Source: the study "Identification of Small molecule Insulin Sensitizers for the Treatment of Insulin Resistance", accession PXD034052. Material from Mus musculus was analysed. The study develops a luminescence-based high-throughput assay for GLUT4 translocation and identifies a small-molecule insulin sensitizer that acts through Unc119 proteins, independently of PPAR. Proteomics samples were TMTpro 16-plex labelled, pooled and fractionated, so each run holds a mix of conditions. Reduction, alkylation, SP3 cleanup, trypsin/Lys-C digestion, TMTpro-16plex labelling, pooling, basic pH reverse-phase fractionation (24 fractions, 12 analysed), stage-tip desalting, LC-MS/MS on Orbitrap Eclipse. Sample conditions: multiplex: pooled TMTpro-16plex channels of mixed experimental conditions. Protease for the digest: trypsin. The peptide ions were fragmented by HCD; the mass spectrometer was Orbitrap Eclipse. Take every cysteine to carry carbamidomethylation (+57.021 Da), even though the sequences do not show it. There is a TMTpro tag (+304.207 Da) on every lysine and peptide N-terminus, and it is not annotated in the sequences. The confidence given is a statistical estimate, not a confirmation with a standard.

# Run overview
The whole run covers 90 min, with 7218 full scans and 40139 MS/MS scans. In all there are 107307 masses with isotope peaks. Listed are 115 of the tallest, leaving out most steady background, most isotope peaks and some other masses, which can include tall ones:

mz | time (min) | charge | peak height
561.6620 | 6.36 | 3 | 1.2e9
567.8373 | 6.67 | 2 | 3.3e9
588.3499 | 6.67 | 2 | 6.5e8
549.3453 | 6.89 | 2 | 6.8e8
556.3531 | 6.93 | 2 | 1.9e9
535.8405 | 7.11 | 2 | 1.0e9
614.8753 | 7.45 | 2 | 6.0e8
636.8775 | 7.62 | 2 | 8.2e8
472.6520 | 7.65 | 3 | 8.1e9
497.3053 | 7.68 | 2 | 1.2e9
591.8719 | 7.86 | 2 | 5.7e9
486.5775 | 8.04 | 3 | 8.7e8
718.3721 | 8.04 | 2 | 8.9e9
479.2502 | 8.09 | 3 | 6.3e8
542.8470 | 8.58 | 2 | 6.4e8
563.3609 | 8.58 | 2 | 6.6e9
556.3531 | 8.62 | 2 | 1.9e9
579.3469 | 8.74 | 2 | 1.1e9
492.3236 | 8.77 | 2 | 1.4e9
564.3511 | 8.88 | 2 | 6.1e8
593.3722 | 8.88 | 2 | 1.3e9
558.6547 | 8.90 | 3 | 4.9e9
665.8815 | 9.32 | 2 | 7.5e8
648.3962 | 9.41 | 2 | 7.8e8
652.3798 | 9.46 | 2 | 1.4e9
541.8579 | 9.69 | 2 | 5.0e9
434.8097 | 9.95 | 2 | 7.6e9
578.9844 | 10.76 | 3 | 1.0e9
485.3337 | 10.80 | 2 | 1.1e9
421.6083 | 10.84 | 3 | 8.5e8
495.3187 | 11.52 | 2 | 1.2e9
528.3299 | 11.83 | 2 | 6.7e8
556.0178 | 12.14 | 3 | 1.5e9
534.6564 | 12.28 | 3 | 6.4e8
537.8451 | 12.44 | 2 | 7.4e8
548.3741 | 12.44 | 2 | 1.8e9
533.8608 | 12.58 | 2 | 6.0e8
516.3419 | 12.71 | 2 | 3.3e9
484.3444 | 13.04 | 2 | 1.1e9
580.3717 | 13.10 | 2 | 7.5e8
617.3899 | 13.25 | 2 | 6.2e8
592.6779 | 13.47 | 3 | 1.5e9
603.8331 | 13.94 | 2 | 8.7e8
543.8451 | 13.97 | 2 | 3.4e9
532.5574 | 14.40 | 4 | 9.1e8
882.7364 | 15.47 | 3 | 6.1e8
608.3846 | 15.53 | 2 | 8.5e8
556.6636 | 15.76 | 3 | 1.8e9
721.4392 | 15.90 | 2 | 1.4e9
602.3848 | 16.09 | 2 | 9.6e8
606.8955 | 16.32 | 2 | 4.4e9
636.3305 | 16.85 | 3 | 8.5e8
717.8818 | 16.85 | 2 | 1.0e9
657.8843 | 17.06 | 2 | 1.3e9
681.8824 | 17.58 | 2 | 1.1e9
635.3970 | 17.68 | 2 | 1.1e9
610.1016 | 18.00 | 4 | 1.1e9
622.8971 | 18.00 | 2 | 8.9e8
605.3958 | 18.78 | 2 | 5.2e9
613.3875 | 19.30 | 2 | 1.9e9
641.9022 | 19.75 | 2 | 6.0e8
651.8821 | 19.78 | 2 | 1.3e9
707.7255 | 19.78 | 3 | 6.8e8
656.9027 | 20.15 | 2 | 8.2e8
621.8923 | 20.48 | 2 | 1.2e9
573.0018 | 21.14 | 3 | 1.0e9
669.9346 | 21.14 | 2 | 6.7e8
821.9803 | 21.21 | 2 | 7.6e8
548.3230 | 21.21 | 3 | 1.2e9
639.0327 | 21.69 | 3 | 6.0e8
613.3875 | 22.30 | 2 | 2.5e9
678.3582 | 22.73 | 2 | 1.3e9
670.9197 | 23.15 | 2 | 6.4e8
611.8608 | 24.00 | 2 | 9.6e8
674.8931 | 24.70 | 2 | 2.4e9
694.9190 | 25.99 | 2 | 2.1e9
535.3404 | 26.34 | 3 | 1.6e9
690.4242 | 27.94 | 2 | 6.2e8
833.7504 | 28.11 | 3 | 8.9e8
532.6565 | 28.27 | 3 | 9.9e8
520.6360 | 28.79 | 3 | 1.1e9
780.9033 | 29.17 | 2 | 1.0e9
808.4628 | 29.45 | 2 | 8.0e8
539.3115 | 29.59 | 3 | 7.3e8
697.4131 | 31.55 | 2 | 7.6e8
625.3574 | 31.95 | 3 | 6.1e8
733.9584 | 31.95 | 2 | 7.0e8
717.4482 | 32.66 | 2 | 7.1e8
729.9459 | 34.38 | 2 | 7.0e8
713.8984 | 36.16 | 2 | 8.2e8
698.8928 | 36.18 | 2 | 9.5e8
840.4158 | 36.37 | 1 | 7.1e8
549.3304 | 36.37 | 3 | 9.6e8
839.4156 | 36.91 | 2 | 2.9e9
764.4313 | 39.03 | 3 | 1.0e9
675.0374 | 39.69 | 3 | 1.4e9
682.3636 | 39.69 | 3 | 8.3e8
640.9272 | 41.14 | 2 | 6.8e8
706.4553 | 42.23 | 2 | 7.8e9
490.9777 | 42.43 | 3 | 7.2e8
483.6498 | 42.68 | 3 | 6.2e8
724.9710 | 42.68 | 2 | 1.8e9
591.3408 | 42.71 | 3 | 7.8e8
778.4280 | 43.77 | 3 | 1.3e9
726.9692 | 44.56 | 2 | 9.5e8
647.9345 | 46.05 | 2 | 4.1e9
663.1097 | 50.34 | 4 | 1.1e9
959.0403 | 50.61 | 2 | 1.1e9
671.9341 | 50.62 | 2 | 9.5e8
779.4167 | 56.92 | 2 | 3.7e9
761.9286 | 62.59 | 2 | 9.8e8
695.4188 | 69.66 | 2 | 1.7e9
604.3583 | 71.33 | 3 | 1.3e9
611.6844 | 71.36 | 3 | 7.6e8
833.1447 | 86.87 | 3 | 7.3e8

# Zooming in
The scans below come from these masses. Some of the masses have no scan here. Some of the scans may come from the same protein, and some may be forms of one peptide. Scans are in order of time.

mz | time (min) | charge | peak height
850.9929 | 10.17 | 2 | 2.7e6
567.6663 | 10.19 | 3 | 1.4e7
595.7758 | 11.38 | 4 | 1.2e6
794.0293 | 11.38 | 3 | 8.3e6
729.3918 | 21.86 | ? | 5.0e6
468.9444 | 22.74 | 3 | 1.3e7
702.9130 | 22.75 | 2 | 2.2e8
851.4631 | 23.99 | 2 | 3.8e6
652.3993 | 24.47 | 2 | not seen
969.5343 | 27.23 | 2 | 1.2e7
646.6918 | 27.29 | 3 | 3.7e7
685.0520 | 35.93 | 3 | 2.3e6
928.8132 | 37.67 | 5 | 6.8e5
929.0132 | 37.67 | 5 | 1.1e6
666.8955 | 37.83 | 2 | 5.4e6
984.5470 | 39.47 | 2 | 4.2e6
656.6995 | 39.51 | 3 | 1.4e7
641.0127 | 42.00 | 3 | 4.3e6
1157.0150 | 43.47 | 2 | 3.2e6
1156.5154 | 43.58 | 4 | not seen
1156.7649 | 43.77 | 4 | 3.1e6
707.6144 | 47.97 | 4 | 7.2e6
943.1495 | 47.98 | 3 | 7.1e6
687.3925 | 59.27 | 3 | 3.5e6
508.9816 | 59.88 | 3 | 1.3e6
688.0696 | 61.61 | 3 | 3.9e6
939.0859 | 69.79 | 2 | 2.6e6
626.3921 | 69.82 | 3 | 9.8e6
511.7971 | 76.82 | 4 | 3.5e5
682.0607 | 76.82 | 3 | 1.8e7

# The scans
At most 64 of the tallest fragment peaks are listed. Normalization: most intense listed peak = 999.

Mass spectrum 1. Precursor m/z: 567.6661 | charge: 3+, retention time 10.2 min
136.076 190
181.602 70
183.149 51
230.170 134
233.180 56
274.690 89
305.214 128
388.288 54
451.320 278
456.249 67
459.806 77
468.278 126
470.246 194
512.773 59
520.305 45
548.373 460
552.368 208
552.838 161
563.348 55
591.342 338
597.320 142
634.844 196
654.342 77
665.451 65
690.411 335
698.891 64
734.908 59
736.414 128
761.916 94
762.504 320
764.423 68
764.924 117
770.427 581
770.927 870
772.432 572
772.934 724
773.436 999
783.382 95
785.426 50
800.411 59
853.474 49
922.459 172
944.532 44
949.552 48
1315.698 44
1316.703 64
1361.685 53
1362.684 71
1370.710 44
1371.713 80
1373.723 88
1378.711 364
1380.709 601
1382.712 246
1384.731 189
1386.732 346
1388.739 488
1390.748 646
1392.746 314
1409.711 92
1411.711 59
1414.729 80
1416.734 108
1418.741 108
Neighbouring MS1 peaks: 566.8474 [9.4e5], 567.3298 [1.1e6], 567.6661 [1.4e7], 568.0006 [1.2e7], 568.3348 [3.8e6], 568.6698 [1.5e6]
Peak annotations: 451.32: y1 +K, 552.37: y2 +T, 665.45: y3 +L, 762.50: y4 +P, 459.81: y5++ +R, 552.84: y7++ +GE, 468.28: b1 +Y, 597.32: b2 +E, 654.34: b3 +G, 783.38: b4 +E, 470.25: b5++ +R, 922.46: b5-NH3, 136.08: imm(Y), 305.21: cleaved tag
Proposed sequence: YEGERPLTK
Conf.: very high, 99%
Other candidates: nothing close

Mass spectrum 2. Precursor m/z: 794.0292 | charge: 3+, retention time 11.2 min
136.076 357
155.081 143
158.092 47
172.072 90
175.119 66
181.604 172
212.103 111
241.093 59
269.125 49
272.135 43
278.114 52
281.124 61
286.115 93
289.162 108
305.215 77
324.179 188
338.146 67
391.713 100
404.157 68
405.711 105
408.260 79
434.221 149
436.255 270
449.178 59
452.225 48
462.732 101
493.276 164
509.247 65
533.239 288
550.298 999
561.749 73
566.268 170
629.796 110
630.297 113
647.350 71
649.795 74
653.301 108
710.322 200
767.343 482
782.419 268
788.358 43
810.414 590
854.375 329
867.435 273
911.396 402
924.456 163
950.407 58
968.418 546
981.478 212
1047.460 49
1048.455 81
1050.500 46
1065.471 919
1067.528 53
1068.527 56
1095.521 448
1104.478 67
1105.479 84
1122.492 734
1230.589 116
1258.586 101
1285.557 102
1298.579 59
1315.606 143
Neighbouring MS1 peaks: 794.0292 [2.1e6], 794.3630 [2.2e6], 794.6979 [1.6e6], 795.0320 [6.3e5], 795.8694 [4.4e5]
Peak annotations: 175.12: y1 +R, 289.16: y3 +GG, 452.23: y4 +Y, 509.25: y5 +G, 566.27: y6 +G, 653.30: y7 +S, 710.32: y8 +G, 767.34: y9 +G, 854.38: y10 +S, 911.40: y11 +G, 968.42: y12 +G, 1065.47: y13 +P, 533.24: y13++, 1122.49: y14 +G, 561.75: y14++, 1285.56: y15 +Y, 436.26: b1 +M, 493.28: b2 +G, 550.30: b3 +G, 647.35: b4 +P, 810.41: b5 +Y, 867.44: b6 +G, 924.46: b7 +G, 981.48: b8 +G, 1095.52: b9 +N, 1258.59: b10 +Y, 1315.61: b11 +G, 158.09: y1-NH3, 272.14: y3-NH3, 950.41: y12-H2O, 1047.46: y13-H2O, 1104.48: y14-H2O, 1298.58: b11-NH3, 408.26: a1, 782.42: a5, 1067.53: a9, 1230.59: a10, 788.36: prec-NH3+++, 155.08: internal GP, 172.07: internal GN, 212.10: internal GGP, 269.13: internal GPGG, 278.11: internal NY, 286.12: internal GGGN, 136.08: imm(Y), 305.22: cleaved tag, 1068.53: a9 isotope, 1105.48: y14-H2O isotope
Proposed sequence: MGGPYGGGNYGPGGSGGSGGYGGR
Conf.: very high, 99%
Other candidates: nothing close

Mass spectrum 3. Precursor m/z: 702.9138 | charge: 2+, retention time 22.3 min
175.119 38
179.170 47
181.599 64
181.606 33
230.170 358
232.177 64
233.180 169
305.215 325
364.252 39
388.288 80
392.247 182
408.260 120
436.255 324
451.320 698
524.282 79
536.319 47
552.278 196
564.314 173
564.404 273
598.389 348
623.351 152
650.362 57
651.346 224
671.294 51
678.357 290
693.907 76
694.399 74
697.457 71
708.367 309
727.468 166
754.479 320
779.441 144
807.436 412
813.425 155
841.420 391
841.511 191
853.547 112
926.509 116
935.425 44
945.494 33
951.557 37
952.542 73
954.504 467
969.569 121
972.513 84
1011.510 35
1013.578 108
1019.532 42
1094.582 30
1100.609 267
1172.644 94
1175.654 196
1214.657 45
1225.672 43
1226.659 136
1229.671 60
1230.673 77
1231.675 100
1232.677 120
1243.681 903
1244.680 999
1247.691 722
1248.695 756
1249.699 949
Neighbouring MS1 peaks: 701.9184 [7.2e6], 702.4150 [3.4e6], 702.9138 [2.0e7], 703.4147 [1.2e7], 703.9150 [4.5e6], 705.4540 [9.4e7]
Peak annotations: 451.32: y1 +K, 598.39: y2 +F, 697.46: y3 +V, 754.48: y4 +G, 853.55: y5 +V, 1013.58: y6 +C, 392.25: b1 +S, 552.28: b2 +C, 651.35: b3 +V, 708.37: b4 +G, 807.44: b5 +V, 954.50: b6 +F, 364.25: a1, 524.28: a2, 623.35: a3, 779.44: a5, 926.51: a6, 693.91: prec-H2O++, 694.40: prec-NH3++, 305.22: cleaved tag
Proposed sequence: SCVGVFK
Conf.: very high, 99%
Other candidates: nothing close

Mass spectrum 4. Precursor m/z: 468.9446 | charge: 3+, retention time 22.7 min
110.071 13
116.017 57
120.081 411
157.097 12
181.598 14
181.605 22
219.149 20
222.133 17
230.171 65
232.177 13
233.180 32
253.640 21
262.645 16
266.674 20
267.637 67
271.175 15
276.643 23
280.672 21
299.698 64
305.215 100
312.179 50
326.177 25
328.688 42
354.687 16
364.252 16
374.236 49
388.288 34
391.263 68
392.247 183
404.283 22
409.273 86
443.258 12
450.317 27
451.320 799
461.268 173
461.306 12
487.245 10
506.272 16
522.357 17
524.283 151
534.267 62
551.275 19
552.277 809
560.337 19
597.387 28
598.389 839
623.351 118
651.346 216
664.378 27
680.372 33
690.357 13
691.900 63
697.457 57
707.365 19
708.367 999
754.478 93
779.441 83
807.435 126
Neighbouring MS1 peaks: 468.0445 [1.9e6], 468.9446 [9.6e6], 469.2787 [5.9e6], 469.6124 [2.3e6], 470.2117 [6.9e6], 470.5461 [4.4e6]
Same neutral mass as scan 3, in a different charge state and at about the same time. The peaks in common include scan 3's b2, b3, b4, b5, y1, y2, y3 and y4.
Peak annotations: 451.32: y1 +K, 598.39: y2 +F, 299.70: y2++, 697.46: y3 +V, 754.48: y4 +G, 392.25: b1 +S, 552.28: b2 +C, 651.35: b3 +V, 708.37: b4 +G, 807.44: b5 +V, 534.27: b2-H2O, 690.36: b4-H2O, 364.25: a1, 524.28: a2, 623.35: a3, 680.37: a4, 779.44: a5, 157.10: internal VG, 120.08: imm(F), 305.22: cleaved tag
Proposed sequence: SCVGVFK
Conf.: very high, 99%
Other candidates: nothing close

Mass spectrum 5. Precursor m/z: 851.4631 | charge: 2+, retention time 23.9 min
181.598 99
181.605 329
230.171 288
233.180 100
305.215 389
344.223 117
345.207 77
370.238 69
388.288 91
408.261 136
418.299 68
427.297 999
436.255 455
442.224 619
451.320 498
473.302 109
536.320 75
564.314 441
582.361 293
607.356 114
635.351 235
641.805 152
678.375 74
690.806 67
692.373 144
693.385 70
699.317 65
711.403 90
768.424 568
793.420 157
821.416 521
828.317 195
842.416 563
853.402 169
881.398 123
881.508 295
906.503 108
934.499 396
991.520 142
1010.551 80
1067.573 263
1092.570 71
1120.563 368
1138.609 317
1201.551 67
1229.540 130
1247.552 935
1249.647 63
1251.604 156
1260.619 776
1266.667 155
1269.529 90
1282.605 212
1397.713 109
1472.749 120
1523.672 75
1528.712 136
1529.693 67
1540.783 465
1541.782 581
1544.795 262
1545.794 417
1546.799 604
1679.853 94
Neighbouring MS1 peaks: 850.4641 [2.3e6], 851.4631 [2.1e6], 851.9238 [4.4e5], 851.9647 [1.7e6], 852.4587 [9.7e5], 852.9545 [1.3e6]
Peak annotations: 451.32: y1 +K, 582.36: y2 +M, 711.40: y3 +E, 768.42: y4 +G, 881.51: y5 +I, 1010.55: y6 +E, 1067.57: y7 +G, 1138.61: y8 +A, 1266.67: y9 +Q, 436.26: b1 +M, 564.31: b2 +Q, 635.35: b3 +A, 692.37: b4 +G, 821.42: b5 +E, 934.50: b6 +I, 991.52: b7 +G, 1120.56: b8 +E, 1251.60: b9 +M, 1249.65: y9-NH3, 408.26: a1, 536.32: a2, 607.36: a3, 793.42: a5, 906.50: a6, 1092.57: a8, 305.22: cleaved tag
Proposed sequence: MQAGEIGEMK
Conf.: very high, 99%
Other candidates: nothing close

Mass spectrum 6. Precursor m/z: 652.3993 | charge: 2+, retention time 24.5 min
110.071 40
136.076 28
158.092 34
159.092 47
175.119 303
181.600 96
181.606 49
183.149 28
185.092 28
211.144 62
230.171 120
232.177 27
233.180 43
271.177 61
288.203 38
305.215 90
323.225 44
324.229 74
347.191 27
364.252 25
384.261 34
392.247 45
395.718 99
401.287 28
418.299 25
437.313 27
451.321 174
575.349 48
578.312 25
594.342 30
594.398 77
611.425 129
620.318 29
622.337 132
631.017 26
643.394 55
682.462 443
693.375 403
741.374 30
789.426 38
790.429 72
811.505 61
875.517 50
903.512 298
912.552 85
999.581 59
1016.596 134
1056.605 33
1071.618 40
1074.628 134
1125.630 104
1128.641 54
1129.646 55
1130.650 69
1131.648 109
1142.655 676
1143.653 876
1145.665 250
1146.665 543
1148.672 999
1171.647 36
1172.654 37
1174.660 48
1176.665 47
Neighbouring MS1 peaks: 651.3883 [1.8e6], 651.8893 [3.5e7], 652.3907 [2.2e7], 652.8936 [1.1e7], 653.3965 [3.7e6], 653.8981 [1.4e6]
Peak annotations: 175.12: y1 +R, 288.20: y2 +I, 401.29: y3 +I, 611.43: y5 +PL, 682.46: y6 +A, 811.51: y7 +E, 912.55: y8 +T, 392.25: b1 +S, 622.34: b3 +TE, 693.38: b4 +A, 790.43: b5 +P, 903.51: b6 +L, 1016.60: b7 +I, 158.09: y1-NH3, 271.18: y2-NH3, 384.26: y3-NH3, 594.40: y5-NH3, 364.25: a1, 594.34: a3, 875.52: a6, 643.39: prec-H2O++, 324.23: internal PLI, 437.31: internal PLII, 305.22: cleaved tag
Proposed sequence: STEAPLIIR
Conf.: very high, 99%
Other candidates: nothing close

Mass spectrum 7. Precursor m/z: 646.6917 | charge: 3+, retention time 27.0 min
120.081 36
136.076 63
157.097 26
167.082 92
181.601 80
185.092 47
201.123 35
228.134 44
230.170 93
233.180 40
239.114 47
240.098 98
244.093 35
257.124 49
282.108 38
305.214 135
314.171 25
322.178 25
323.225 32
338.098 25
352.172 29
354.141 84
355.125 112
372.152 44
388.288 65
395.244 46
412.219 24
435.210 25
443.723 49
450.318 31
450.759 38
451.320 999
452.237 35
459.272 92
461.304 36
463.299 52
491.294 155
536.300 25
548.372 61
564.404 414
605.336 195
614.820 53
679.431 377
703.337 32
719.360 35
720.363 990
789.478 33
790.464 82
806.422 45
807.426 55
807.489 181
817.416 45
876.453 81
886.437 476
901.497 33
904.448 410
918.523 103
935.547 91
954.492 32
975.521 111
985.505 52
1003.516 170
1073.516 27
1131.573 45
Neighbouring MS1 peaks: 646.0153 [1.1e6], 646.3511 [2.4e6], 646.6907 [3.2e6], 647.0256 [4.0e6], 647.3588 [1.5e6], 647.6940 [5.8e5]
Peak annotations: 451.32: y1 +K, 564.40: y2 +I, 679.43: y3 +D, 807.49: y4 +Q, 935.55: y5 +Q, 491.29: b1 +W, 605.34: b2 +N, 720.36: b3 +D, 817.42: b4 +P, 904.45: b5 +S, 1003.52: b6 +V, 1131.57: b7 +Q, 789.48: y4-H2O, 790.46: y4-NH3, 395.24: y4-H2O++, 918.52: y5-NH3, 459.27: y5-H2O++, 703.34: b3-NH3, 886.44: b5-H2O, 985.51: b6-H2O, 463.30: a1, 876.45: a5, 975.52: a6, 157.10: internal PS-CO, 167.08: internal PS-H2O, 185.09: internal PS, 228.13: internal VQ, 244.09: internal QD, 257.12: internal QQ, 372.15: internal QQD, 412.22: internal PSVQ, 305.21: cleaved tag
Proposed sequence: WNDPSVQQDIK
Conf.: very high, 99%
Other candidates: nothing close

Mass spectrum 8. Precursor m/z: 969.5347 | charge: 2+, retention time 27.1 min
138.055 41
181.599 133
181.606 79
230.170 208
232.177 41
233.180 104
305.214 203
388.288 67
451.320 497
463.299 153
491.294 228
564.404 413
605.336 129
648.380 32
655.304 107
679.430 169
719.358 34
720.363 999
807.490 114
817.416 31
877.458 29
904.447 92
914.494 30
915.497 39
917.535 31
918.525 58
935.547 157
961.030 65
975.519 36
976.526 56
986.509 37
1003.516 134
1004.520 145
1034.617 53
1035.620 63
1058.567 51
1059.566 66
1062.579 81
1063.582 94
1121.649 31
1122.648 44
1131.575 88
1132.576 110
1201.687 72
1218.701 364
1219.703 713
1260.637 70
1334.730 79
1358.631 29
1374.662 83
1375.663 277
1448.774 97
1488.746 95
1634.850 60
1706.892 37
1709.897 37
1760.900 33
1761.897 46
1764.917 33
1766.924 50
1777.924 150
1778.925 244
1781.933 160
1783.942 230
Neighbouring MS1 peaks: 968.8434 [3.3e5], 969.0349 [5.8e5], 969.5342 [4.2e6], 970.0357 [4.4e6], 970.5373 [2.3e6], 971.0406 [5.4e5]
Same neutral mass as scan 7, in a different charge state and at about the same time. Recurring here: scan 7's b5, b6, b7, y1, y2, y3, y4 and y5.
Peak annotations: 451.32: y1 +K, 564.40: y2 +I, 679.43: y3 +D, 807.49: y4 +Q, 935.55: y5 +Q, 1034.62: y6 +V, 1121.65: y7 +S, 1218.70: y8 +P, 491.29: b1 +W, 605.34: b2 +N, 720.36: b3 +D, 817.42: b4 +P, 904.45: b5 +S, 1003.52: b6 +V, 1131.58: b7 +Q, 1374.66: b9 +QD, 917.54: y5-H2O, 918.53: y5-NH3, 463.30: a1, 975.52: a6, 655.30: internal PSVQQD, 305.21: cleaved tag, 1004.52: b6 isotope, 1035.62: y6 isotope, 1132.58: b7 isotope
Proposed sequence: WNDPSVQQDIK
Conf.: very high, 99%
Other candidates: nothing close

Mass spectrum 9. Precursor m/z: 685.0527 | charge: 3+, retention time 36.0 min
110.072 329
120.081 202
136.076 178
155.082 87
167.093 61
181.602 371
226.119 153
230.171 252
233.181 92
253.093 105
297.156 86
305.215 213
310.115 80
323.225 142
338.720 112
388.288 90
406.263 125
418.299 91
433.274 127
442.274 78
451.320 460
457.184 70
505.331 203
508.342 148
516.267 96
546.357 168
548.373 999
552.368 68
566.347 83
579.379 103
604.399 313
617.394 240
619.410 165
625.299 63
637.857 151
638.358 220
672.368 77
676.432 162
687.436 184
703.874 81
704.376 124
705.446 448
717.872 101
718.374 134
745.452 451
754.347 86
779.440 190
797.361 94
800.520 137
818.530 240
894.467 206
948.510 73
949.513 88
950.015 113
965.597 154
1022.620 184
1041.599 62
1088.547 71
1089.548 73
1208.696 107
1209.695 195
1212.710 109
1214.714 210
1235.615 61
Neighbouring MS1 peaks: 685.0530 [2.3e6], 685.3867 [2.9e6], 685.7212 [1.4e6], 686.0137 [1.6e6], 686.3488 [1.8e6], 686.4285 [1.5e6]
Peak annotations: 451.32: y1 +K, 548.37: y2 +P, 619.41: y3 +A, 779.44: y4 +C, 894.47: y5 +D, 516.27: y6++ +H, 1088.55: y7 +G, 1235.62: y8 +F, 406.26: b1 +T, 505.33: b2 +V, 604.40: b3 +V, 705.45: b4 +T, 818.53: b5 +I, 965.60: b6 +F, 1022.62: b7 +G, 637.86: b9++ +HD, 717.87: b10++ +C, 687.44: b4-H2O, 800.52: b5-H2O, 253.09: internal HD, 310.12: internal GHD, 457.18: internal FGHD, 110.07: imm(H), 120.08: imm(F), 305.22: cleaved tag, 638.36: b9++ isotope, 718.37: b10++ isotope, 1089.55: y7 isotope
Proposed sequence: TVVTIFGHDCAPK
Conf.: very high, 99%
Other candidates: nothing close

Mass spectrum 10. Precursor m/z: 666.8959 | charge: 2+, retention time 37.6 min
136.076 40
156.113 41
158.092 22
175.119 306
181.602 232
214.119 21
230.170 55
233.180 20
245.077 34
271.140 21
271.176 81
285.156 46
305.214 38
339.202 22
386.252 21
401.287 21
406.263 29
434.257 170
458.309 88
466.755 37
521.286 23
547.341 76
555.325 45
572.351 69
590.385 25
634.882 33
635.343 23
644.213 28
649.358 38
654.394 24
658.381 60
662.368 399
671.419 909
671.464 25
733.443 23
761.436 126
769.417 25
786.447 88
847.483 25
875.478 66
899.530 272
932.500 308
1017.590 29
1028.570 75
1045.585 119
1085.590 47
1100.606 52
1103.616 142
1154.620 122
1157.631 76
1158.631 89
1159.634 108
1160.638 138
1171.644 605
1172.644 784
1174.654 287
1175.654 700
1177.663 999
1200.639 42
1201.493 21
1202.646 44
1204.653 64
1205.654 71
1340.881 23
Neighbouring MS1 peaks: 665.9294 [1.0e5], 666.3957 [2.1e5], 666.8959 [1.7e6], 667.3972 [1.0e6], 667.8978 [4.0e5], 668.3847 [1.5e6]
Peak annotations: 175.12: y1 +R, 401.29: y3 +IL, 458.31: y4 +G, 572.35: y5 +N, 671.42: y6 +V, 786.45: y7 +D, 899.53: y8 +I, 434.26: b1 +E, 547.34: b2 +I, 662.37: b3 +D, 761.44: b4 +V, 875.48: b5 +N, 932.50: b6 +G, 1045.59: b7 +I, 158.09: y1-NH3, 271.18: y2-NH3, 555.33: y5-NH3, 654.39: y6-NH3, 769.42: y7-NH3, 406.26: a1, 733.44: a4, 847.48: a5, 1017.59: a7, 658.38: prec-NH3++, 271.14: internal VNG, 285.16: internal NGI, 305.21: cleaved tag
Proposed sequence: EIDVNGILR
Conf.: low, 50%
Other candidates: EIDVNGIIR (low, 50%)

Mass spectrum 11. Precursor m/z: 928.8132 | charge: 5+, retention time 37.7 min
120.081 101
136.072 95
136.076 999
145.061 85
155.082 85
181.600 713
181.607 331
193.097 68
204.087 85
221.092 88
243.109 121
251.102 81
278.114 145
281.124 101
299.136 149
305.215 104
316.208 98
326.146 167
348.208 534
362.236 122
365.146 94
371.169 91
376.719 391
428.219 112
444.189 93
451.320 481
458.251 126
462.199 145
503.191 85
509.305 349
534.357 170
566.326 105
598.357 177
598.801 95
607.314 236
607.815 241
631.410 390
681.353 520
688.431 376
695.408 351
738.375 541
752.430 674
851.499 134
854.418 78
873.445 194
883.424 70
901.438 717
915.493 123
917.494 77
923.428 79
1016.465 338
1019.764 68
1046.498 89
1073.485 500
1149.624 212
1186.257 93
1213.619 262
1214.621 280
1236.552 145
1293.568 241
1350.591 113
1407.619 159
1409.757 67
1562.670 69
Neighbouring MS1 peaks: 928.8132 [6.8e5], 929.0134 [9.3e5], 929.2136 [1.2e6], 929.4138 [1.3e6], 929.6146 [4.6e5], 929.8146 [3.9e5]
Peak annotations: 451.32: y1 +K, 598.36: y2 +M[+15.9949], 695.41: y3 +P, 348.21: y3++, 752.43: y4 +G, 376.72: y4++, 915.49: y5 +Y, 458.25: y5++, 1213.62: y8 +PSN, 607.31: y8++, 362.24: b1 +G, 509.31: b2 +F, 566.33: b3 +G, 681.35: b4 +D, 738.38: b5 +G, 901.44: b6 +Y, 1016.47: b7 +N[+0.9840], 1073.49: b8 +G, 1236.55: b9 +Y, 1293.57: b10 +G, 1350.59: b11 +G, 1407.62: b12 +G, 534.36: y2-CH4SO, 631.41: y3-CH4SO, 316.21: y3-CH4SO++, 688.43: y4-CH4SO, 851.50: y5-CH4SO, 1149.62: y8-CH4SO, 598.80: y8-NH3++, 883.42: b6-H2O, 873.45: a6, 145.06: internal GS, 155.08: internal GP, 193.10: internal GY-CO, 221.09: internal GY, 243.11: internal NQ, 251.10: internal SY, 278.11: internal NY, 281.12: internal PSN-H2O, 299.14: internal PSN, 326.15: internal PGGN, 365.15: internal SYN, 371.17: internal NQQ, 462.20: internal PSNY, 120.08: imm(F), 136.08: imm(Y), 305.22: cleaved tag, 607.82: y8++ isotope, 1214.62: y8 isotope
Proposed sequence: GFGDGYN[+0.9840]GYGGGPGGNYGSGSYNDFGNYNQQPSNYGPM[+15.9949]K
Conf.: high, 90%
Other candidates: nothing close

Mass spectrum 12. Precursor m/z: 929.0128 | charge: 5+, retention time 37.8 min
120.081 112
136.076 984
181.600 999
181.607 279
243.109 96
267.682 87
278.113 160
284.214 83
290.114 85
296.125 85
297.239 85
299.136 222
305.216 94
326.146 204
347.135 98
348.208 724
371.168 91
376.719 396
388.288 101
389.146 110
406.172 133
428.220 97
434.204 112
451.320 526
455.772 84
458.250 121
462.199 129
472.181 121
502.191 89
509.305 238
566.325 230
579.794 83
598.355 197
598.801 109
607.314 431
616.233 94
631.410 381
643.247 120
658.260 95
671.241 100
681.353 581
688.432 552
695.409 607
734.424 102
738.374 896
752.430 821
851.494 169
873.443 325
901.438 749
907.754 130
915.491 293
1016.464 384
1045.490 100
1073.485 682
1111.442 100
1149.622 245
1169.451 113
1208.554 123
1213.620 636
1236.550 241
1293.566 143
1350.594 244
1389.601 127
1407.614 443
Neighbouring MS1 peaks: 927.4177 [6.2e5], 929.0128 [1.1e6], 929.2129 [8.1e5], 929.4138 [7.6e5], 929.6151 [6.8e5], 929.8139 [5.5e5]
Peak annotations: 451.32: y1 +K, 598.36: y2 +M[+15.9949], 695.41: y3 +P, 348.21: y3++, 752.43: y4 +G, 376.72: y4++, 915.49: y5 +Y, 458.25: y5++, 1213.62: y8 +PSN, 607.31: y8++, 509.31: b2 +GF, 566.33: b3 +G, 681.35: b4 +D, 738.37: b5 +G, 901.44: b6 +Y, 1016.46: b7 +N[+0.9840], 1073.49: b8 +G, 1236.55: b9 +Y, 1293.57: b10 +G, 1350.59: b11 +G, 1407.61: b12 +G, 631.41: y3-CH4SO, 688.43: y4-CH4SO, 734.42: y4-H2O, 851.49: y5-CH4SO, 1149.62: y8-CH4SO, 598.80: y8-NH3++, 1389.60: b12-H2O, 873.44: a6, 1045.49: a8, 1208.55: a9, 243.11: internal NQ, 278.11: internal NY, 299.14: internal PSN, 326.15: internal PGGN, 371.17: internal NQQ, 406.17: internal YNQ, 462.20: internal PSNY, 120.08: imm(F), 136.08: imm(Y), 305.22: cleaved tag
Proposed sequence: GFGDGYN[+0.9840]GYGGGPGGNYGSGSYNDFGNYNQQPSNYGPM[+15.9949]K with an M+1 precursor
Conf.: high, 90%
Other candidates: nothing close

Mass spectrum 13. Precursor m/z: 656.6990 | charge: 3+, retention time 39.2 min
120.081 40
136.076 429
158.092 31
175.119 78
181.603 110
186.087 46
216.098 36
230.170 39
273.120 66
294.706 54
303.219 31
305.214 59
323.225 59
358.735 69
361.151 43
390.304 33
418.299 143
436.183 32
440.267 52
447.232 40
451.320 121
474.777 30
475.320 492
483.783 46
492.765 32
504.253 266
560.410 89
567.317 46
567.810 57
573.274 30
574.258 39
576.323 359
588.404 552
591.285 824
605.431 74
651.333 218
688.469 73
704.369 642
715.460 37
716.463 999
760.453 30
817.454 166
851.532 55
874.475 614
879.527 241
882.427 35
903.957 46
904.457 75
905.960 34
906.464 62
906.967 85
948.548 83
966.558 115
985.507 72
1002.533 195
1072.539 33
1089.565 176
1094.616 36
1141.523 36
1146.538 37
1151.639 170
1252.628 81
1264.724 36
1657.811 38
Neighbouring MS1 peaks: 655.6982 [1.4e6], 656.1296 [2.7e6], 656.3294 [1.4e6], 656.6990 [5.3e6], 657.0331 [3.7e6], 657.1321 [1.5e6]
Peak annotations: 175.12: y1 +R, 447.23: y4 +SNA, 504.25: y5 +G, 591.29: y6 +S, 704.37: y7 +I, 817.45: y8 +L, 874.48: y9 +G, 1002.53: y10 +Q, 1089.57: y11 +S, 1252.63: y12 +Y, 418.30: b1 +L, 475.32: b2 +G, 588.40: b3 +L, 716.46: b4 +Q, 879.53: b5 +Y, 966.56: b6 +S, 1094.62: b7 +Q, 1151.64: b8 +G, 1264.72: b9 +L, 158.09: y1-NH3, 573.27: y6-H2O, 574.26: y6-NH3, 985.51: y10-NH3, 492.77: y10-H2O++, 1072.54: y11-NH3, 948.55: b6-H2O, 390.30: a1, 560.41: a3, 688.47: a4, 851.53: a5, 186.09: internal QG, 216.10: internal SQ, 273.12: internal SQG, 436.18: internal YSQG, 136.08: imm(Y), 305.21: cleaved tag
Proposed sequence: LGLQYSQGLISGSNAR
Conf.: very high, 99%
Other candidates: nothing close

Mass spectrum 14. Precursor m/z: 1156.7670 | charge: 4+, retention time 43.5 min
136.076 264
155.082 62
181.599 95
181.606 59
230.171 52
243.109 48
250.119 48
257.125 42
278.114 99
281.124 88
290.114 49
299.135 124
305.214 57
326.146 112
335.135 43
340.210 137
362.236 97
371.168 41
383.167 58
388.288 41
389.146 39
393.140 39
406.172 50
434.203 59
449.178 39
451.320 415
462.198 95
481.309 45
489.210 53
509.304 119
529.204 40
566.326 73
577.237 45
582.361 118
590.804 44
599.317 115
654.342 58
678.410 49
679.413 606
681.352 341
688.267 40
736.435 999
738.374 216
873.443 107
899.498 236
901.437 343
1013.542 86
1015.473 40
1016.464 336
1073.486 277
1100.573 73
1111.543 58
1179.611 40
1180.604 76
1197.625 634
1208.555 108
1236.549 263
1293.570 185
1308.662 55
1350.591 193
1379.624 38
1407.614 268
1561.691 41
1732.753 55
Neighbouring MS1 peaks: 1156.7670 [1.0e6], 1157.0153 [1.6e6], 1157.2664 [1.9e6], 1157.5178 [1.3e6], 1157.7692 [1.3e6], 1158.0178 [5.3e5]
Compared with scan 11, the neutral mass is about 15.99 Da lighter. Shared peaks include scan 11's b6, b7, b8, b9, b10, b11, b12 and y1. Moved by the same mass, divided by the ion's charge: scan 11's y2 to 582.36, y3 to 679.41, y3++ to 340.21, y4 to 736.44, y5 to 899.50.
Peak annotations: 451.32: y1 +K, 582.36: y2 +M, 679.41: y3 +P, 340.21: y3++, 736.44: y4 +G, 899.50: y5 +Y, 1013.54: y6 +N, 1100.57: y7 +S, 1197.63: y8 +P, 599.32: y8++, 362.24: b1 +G, 509.30: b2 +F, 566.33: b3 +G, 681.35: b4 +D, 738.37: b5 +G, 901.44: b6 +Y, 1016.46: b7 +N[+0.9840], 1073.49: b8 +G, 1236.55: b9 +Y, 1293.57: b10 +G, 1350.59: b11 +G, 1407.61: b12 +G, 1561.69: b14 +PG, 1732.75: b16 +GN, 1179.61: y8-H2O, 1180.60: y8-NH3, 590.80: y8-NH3++, 1308.66: y9-NH3, 654.34: y9-H2O++, 481.31: a2, 873.44: a6, 1208.56: a9, 1379.62: a12, 155.08: internal GP, 243.11: internal NQ, 250.12: internal NY-CO, 257.13: internal QQ, 278.11: internal NY, 281.12: internal PSN-H2O, 299.14: internal PSN, 326.15: internal PGGN, 335.14: internal GNY, 371.17: internal NQQ, 393.14: internal YND, 406.17: internal YNQ, 449.18: internal GNYN, 462.20: internal PSNY, 489.21: internal PGGNY, 136.08: imm(Y), 305.21: cleaved tag
Proposed sequence: GFGDGYN[+0.9840]GYGGGPGGNYGSGSYNDFGNYNQQPSNYGPMK
Conf.: very high, 98%
Other candidates: nothing close

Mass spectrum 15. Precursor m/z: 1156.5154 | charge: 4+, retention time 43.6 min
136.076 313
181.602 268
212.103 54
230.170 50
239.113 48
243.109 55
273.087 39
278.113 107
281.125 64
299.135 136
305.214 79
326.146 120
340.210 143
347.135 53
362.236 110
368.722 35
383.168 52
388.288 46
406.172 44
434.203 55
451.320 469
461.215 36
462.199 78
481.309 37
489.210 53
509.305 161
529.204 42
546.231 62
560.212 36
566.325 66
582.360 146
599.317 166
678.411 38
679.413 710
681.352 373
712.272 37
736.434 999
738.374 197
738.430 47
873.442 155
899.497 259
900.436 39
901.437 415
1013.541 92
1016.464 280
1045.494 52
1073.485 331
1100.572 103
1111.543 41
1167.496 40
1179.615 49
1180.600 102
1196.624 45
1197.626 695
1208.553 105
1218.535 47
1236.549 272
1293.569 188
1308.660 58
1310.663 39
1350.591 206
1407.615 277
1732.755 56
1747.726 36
Relative to scan 14, this peptide measures about 1.01 Da lighter. Shared peaks include scan 14's y3, y3++, y4, y5, y6, y7, y8 and y8++.
Peak annotations: 451.32: y1 +K, 582.36: y2 +M, 679.41: y3 +P, 340.21: y3++, 736.43: y4 +G, 368.72: y4++, 899.50: y5 +Y, 1013.54: y6 +N, 1100.57: y7 +S, 1197.63: y8 +P, 599.32: y8++, 362.24: b1 +G, 509.31: b2 +F, 566.33: b3 +G, 681.35: b4 +D, 738.37: b5 +G, 901.44: b6 +Y, 1179.62: y8-H2O, 1180.60: y8-NH3, 1308.66: y9-NH3, 1218.54: b9-NH3, 481.31: a2, 873.44: a6, 212.10: internal GGP, 243.11: internal NQ, 278.11: internal YN, 281.13: internal PSN-H2O, 299.14: internal PSN, 326.15: internal PGGN, 406.17: internal YNQ, 462.20: internal PSNY, 489.21: internal PGGNY, 546.23: internal PGGNYG, 136.08: imm(Y), 305.21: cleaved tag
Proposed sequence: GFGDGYNGYGGGPGGNYGSGSYNDFGNYNQQPSNYGPMK
Conf.: high, 90%
Other candidates: nothing close

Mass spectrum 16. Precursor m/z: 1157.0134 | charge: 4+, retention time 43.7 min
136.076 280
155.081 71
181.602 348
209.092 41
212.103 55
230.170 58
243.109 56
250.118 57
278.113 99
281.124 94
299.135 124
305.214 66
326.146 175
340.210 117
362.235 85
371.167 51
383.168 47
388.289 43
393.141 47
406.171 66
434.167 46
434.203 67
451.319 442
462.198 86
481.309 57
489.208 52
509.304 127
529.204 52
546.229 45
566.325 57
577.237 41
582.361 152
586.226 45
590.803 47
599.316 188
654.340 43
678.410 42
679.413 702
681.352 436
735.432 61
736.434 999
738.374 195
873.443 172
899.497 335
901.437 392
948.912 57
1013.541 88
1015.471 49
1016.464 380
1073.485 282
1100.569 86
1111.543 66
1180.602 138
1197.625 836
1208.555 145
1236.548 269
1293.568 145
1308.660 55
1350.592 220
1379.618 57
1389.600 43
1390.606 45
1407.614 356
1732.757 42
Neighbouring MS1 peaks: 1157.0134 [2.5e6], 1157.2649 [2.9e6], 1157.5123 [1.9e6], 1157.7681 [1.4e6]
Peak annotations: 451.32: y1 +K, 582.36: y2 +M, 679.41: y3 +P, 340.21: y3++, 736.43: y4 +G, 899.50: y5 +Y, 1013.54: y6 +N, 1100.57: y7 +S, 1197.63: y8 +P, 599.32: y8++, 362.24: b1 +G, 509.30: b2 +F, 566.33: b3 +G, 681.35: b4 +D, 738.37: b5 +G, 901.44: b6 +Y, 1016.46: b7 +N[+0.9840], 1073.49: b8 +G, 1236.55: b9 +Y, 1293.57: b10 +G, 1350.59: b11 +G, 1407.61: b12 +G, 1732.76: b16, 1180.60: y8-NH3, 590.80: y8-NH3++, 1308.66: y9-NH3, 654.34: y9-H2O++, 1389.60: b12-H2O, 481.31: a2, 873.44: a6, 1208.56: a9, 1379.62: a12, 155.08: internal GP, 212.10: internal GGP, 243.11: internal NQ, 250.12: internal NY-CO, 278.11: internal NY, 281.12: internal PSN-H2O, 299.14: internal PSN, 326.15: internal PGGN, 371.17: internal NQQ, 393.14: internal YND, 406.17: internal YNQ, 434.17: internal NDFG, 462.20: internal PSNY, 489.21: internal PGGNY, 546.23: internal PGGNYG, 136.08: imm(Y), 305.21: cleaved tag, 1390.61: b12-H2O isotope
Proposed sequence: GFGDGYN[+0.9840]GYGGGPGGNYGSGSYNDFGNYNQQPSNYGPMK with an M+1 precursor
Conf.: high, 90%
Other candidates: nothing close

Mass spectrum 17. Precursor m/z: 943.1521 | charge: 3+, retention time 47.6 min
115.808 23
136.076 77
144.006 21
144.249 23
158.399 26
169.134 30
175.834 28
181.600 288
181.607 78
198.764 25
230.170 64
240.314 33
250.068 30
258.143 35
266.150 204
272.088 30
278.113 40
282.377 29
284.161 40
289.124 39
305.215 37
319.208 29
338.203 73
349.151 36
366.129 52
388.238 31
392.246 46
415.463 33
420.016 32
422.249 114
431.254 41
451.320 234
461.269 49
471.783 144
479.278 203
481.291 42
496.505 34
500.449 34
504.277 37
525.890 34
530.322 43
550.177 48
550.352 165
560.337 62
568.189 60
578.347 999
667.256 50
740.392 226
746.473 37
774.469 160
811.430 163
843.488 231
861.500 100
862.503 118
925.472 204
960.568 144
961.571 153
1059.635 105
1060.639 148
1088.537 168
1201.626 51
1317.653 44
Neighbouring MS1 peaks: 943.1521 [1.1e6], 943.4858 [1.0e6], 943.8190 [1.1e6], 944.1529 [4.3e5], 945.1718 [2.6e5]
Peak annotations: 451.32: y1 +K, 740.39: y3 +CE, 811.43: y4 +A, 925.47: y5 +N, 1088.54: y6 +Y, 1201.63: y7 +I, 392.25: b1 +S, 479.28: b2 +S, 578.35: b3 +V, 774.47: b5 +PV, 861.50: b6 +S, 960.57: b7 +V, 1059.64: b8 +V, 461.27: b2-H2O, 560.34: b3-H2O, 843.49: b6-H2O, 550.35: a3, 746.47: a5, 266.15: internal SVP-H2O, 278.11: internal YN, 284.16: internal SVP, 349.15: internal YNA, 366.13: internal DSY, 136.08: imm(Y), 305.22: cleaved tag, 961.57: b7 isotope
Proposed sequence: SSVPVSVVSDSYDIYNACEK
Conf.: very high, 99%
Other candidates: nothing close

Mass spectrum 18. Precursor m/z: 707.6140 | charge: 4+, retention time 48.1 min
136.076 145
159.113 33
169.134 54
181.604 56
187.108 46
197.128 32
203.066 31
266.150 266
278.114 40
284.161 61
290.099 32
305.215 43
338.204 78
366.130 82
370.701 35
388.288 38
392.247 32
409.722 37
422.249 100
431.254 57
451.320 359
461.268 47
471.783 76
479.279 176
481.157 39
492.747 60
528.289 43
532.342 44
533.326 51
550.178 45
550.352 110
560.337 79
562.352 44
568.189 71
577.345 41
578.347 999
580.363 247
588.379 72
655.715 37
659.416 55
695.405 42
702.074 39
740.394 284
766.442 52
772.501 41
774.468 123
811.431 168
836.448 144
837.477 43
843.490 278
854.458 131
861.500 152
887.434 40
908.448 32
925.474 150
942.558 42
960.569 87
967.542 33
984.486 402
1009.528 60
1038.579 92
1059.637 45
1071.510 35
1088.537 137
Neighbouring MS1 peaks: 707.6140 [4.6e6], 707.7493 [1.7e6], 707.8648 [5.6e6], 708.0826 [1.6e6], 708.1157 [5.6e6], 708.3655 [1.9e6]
The same neutral mass as scan 17, at another charge and at about the same time. Shared peaks include scan 17's b6, b7, b8, y1, y3, y4, y5 and y6.
Peak annotations: 451.32: y1 +K, 580.36: y2 +E, 740.39: y3 +C, 370.70: y3++, 811.43: y4 +A, 925.47: y5 +N, 1088.54: y6 +Y, 392.25: b1 +S, 479.28: b2 +S, 578.35: b3 +V, 774.47: b5 +PV, 861.50: b6 +S, 960.57: b7 +V, 1059.64: b8 +V, 562.35: y2-H2O, 908.45: y5-NH3, 1071.51: y6-NH3, 461.27: b2-H2O, 560.34: b3-H2O, 843.49: b6-H2O, 942.56: b7-H2O, 550.35: a3, 159.11: internal SV-CO, 169.13: internal VP-CO, 187.11: internal SV, 197.13: internal VP, 203.07: internal SD, 266.15: internal SVP-H2O, 278.11: internal YN, 284.16: internal SVP, 290.10: internal SDS, 366.13: internal DSY, 481.16: internal DSYD, 136.08: imm(Y), 305.22: cleaved tag
Proposed sequence: SSVPVSVVSDSYDIYNACEK
Conf.: very high, 99%
Other candidates: nothing close

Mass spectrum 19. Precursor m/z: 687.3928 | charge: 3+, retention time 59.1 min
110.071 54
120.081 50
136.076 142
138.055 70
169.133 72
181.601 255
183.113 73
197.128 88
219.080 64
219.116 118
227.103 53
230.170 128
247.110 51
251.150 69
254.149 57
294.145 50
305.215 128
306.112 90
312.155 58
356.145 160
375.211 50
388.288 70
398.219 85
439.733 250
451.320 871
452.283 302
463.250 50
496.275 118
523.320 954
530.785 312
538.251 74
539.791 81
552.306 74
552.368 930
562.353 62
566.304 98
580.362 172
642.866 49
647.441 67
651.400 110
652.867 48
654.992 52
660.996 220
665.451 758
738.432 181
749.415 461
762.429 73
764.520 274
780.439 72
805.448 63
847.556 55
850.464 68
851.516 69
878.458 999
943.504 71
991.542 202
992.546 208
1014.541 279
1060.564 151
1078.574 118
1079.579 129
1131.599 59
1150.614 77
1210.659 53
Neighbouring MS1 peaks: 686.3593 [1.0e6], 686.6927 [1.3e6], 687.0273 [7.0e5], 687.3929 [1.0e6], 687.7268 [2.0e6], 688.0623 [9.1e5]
Peak annotations: 451.32: y1 +K, 552.37: y2 +T, 665.45: y3 +L, 764.52: y4 +V, 452.28: b1 +F, 523.32: b2 +A, 749.42: b4 +PE, 878.46: b5 +E, 991.54: b6 +I, 1078.57: b7 +S, 647.44: y3-H2O, 847.56: y5-CH4SO, 1060.56: b7-H2O, 1131.60: b8-H2O, 850.46: a5, 219.08: internal AM[+15.9949], 219.12: internal M[+15.9949]V-CO, 227.10: internal PE, 247.11: internal M[+15.9949]V, 306.11: internal SAM[+15.9949], 356.15: internal PEE, 120.08: imm(F), 305.22: cleaved tag, 992.55: b6 isotope, 1079.58: b7 isotope
Proposed sequence: FAPEEISAM[+15.9949]VLTK
Conf.: very high, 99%
Other candidates: nothing close

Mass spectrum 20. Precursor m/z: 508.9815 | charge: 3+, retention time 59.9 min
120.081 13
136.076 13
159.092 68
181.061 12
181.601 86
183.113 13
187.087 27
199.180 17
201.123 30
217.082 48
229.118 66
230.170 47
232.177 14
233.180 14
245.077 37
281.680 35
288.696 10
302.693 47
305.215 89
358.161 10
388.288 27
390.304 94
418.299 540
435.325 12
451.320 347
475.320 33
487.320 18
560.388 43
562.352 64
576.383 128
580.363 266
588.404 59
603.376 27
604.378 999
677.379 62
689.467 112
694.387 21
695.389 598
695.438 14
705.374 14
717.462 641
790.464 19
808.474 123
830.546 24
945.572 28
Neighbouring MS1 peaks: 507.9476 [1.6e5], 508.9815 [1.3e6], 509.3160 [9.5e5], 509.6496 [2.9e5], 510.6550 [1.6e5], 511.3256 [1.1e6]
Peak annotations: 451.32: y1 +K, 580.36: y2 +E, 695.39: y3 +D, 808.47: y4 +I, 418.30: b1 +L, 604.38: b2 +W, 717.46: b3 +I, 830.55: b4 +I, 945.57: b5 +D, 562.35: y2-H2O, 281.68: y2-H2O++, 677.38: y3-H2O, 790.46: y4-H2O, 390.30: a1, 576.38: a2, 689.47: a3, 201.12: internal ID-CO, 217.08: internal DE-CO, 229.12: internal ID, 245.08: internal DE, 358.16: internal IDE, 159.09: imm(W), 305.22: cleaved tag
Proposed sequence: LWIIDEK
Conf.: very high, 99%
Other candidates: nothing close

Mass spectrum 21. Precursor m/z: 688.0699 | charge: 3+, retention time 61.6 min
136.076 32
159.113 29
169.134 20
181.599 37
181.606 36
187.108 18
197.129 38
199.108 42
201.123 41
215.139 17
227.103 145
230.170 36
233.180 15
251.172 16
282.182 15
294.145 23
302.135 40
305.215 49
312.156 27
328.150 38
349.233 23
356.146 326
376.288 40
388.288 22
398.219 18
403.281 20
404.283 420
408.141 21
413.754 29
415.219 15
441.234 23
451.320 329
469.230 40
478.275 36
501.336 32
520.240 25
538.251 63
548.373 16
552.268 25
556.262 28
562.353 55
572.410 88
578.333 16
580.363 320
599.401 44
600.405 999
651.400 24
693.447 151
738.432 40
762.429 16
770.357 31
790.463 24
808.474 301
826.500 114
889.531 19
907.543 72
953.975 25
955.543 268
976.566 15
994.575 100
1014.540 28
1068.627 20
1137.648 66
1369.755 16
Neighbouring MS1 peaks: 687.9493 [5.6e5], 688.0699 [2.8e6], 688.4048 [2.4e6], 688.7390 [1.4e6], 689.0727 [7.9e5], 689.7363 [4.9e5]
Peak annotations: 451.32: y1 +K, 580.36: y2 +E, 693.45: y3 +L, 808.47: y4 +D, 907.54: y5 +V, 994.58: y6 +S, 404.28: b1 +V, 501.34: b2 +P, 600.41: b3 +V, 826.50: b5 +PE, 955.54: b6 +E, 1068.63: b7 +I, 1369.76: b10 +SVD, 562.35: y2-H2O, 790.46: y4-H2O, 889.53: y5-H2O, 976.57: y6-H2O, 1137.65: b8-H2O, 376.29: a1, 572.41: a3, 159.11: internal SV-CO, 169.13: internal PV-CO, 187.11: internal SV, 197.13: internal PV, 199.11: internal PE-CO, 201.12: internal IS, 227.10: internal PE, 302.14: internal SVD, 356.15: internal PEE, 415.22: internal ISVD, 469.23: internal PEEI, 552.27: internal PVPEE, 556.26: internal PEEIS, 305.22: cleaved tag
Proposed sequence: VPVPEEISVDLEK
Conf.: very high, 99%
Other candidates: nothing close

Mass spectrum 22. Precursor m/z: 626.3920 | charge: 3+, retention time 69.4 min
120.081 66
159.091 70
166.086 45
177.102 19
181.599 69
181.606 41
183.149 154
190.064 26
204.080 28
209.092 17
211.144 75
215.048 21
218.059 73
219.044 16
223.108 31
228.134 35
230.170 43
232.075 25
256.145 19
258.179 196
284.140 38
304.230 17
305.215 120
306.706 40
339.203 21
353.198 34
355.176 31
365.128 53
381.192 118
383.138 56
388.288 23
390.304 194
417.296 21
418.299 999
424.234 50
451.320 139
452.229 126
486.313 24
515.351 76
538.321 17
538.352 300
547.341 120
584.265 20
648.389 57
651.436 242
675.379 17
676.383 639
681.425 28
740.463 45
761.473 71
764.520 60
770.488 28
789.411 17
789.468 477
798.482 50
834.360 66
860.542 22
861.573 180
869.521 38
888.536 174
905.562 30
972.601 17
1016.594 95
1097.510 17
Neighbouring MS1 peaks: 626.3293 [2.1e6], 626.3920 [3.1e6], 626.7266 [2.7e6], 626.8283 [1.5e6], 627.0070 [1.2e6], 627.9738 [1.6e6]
Peak annotations: 451.32: y1 +K, 538.35: y2 +S, 651.44: y3 +I, 764.52: y4 +I, 861.57: y5 +P, 418.30: b1 +L, 547.34: b2 +E, 676.38: b3 +E, 789.47: b4 +I, 888.54: b5 +V, 1016.59: b6 +Q, 972.60: y6-NH3, 486.31: y6-H2O++, 390.30: a1, 648.39: a3, 761.47: a4, 860.54: a5, 183.15: internal PI-CO, 211.14: internal PI, 228.13: internal VQ, 339.20: internal QPI, 305.22: cleaved tag
Proposed sequence: LEEIVQPIISK
Conf.: very high, 99%
Other candidates: nothing close

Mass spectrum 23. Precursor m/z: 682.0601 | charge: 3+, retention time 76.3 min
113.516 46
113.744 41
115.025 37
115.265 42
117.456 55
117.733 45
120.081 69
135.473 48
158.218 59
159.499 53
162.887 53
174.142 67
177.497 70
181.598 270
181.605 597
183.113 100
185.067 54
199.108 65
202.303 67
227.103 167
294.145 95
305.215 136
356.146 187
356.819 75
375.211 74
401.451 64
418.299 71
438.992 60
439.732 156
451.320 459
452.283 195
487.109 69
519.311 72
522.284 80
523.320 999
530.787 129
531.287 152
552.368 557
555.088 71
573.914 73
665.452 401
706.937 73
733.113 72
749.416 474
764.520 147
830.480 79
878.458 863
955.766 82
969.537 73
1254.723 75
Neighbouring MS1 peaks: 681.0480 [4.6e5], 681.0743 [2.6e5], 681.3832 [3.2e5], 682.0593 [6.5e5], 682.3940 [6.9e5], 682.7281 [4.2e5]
Against scan 19, the neutral mass is about 16.00 Da lighter. Recurring here: scan 19's b1, b2, b4, b5, y1, y2, y3 and y4.
Peak annotations: 451.32: y1 +K, 552.37: y2 +T, 665.45: y3 +L, 764.52: y4 +V, 452.28: b1 +F, 523.32: b2 +A, 749.42: b4 +PE, 878.46: b5 +E, 199.11: internal PE-CO, 227.10: internal PE, 356.15: internal PEE, 120.08: imm(F), 305.22: cleaved tag
Proposed sequence: FAPEEISAMVLTK
Conf.: very high, 99%
Other candidates: nothing close

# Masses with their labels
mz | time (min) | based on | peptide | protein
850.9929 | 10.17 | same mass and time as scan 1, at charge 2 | YEGERPLTK | Hspa5
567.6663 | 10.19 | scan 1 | YEGERPLTK | Hspa5
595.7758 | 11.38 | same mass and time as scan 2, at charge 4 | MGGPYGGGNYGPGGSGGSGGYGGR | Hnrnpa2b1
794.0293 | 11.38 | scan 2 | MGGPYGGGNYGPGGSGGSGGYGGR | Hnrnpa2b1
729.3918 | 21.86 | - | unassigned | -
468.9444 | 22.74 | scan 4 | SCVGVFK | Hspa5
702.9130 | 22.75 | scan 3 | SCVGVFK | Hspa5
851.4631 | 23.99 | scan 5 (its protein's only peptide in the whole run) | MQAGEIGEMK | Ybx3 (rests on one peptide)
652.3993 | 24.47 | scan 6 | STEAPLIIR | Nampt
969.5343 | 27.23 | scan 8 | WNDPSVQQDIK | Hspa5
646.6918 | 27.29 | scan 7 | WNDPSVQQDIK | Hspa5
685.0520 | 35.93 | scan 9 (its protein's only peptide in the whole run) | TVVTIFGHDCAPK | Sh3bp4 (rests on one peptide)
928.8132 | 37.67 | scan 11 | GFGDGYN[+0.9840]GYGGGPGGNYGSGSYNDFGNYNQQPSNYGPM[+15.9949]K | a variant or close relative of Hnrnpa2b1
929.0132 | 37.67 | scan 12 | GFGDGYN[+0.9840]GYGGGPGGNYGSGSYNDFGNYNQQPSNYGPM[+15.9949]K with an M+1 precursor | a variant or close relative of Hnrnpa2b1
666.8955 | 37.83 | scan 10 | EIDVNGILR (I or L uncertain) | Hspa5
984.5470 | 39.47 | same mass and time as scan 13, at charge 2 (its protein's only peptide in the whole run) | LGLQYSQGLISGSNAR | Eif2b4 (rests on one peptide)
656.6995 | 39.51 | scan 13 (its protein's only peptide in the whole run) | LGLQYSQGLISGSNAR | Eif2b4 (rests on one peptide)
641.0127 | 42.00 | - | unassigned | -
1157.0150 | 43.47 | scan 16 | GFGDGYN[+0.9840]GYGGGPGGNYGSGSYNDFGNYNQQPSNYGPMK with an M+1 precursor | a variant or close relative of Hnrnpa2b1
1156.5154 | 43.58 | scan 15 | GFGDGYNGYGGGPGGNYGSGSYNDFGNYNQQPSNYGPMK | a variant or close relative of Hnrnpa2b1
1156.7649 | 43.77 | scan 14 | GFGDGYN[+0.9840]GYGGGPGGNYGSGSYNDFGNYNQQPSNYGPMK | a variant or close relative of Hnrnpa2b1
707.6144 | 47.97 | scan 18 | SSVPVSVVSDSYDIYNACEK | Nampt
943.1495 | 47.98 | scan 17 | SSVPVSVVSDSYDIYNACEK | Nampt
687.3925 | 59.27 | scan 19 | FAPEEISAM[+15.9949]VLTK | Hspa5
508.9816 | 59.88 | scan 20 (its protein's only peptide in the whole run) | LWIIDEK | Etfdh (rests on one peptide)
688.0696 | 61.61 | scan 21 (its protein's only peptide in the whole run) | VPVPEEISVDLEK | Arhgef12 (rests on one peptide)
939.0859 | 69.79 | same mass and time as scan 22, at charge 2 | LEEIVQPIISK | Hspa5
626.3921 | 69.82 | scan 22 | LEEIVQPIISK | Hspa5
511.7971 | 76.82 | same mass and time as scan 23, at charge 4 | FAPEEISAMVLTK | Hspa5
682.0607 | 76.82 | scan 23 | FAPEEISAMVLTK | Hspa5

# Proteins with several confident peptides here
- Scans 1, 3, 4, 7, 8, 10, 19, 22 and 23: 6 peptides of Endoplasmic reticulum chaperone BiP (Hspa5, P20029). These scans cover residues 41-47, 104-114, 141-153, 467-475, 503-511 and 624-634 of its 655 residues.
- Scans 2, 11, 12, 14, 15 and 16: 2 peptides of Heterogeneous nuclear ribonucleoproteins A2/B1 (Hnrnpa2b1, O88569) or of its close relatives.
- Scans 6, 17 and 18: 2 peptides of Nicotinamide phosphoribosyltransferase (Nampt, Q99KQ4). These scans cover residues 270-289 and 303-311 of its 491 residues.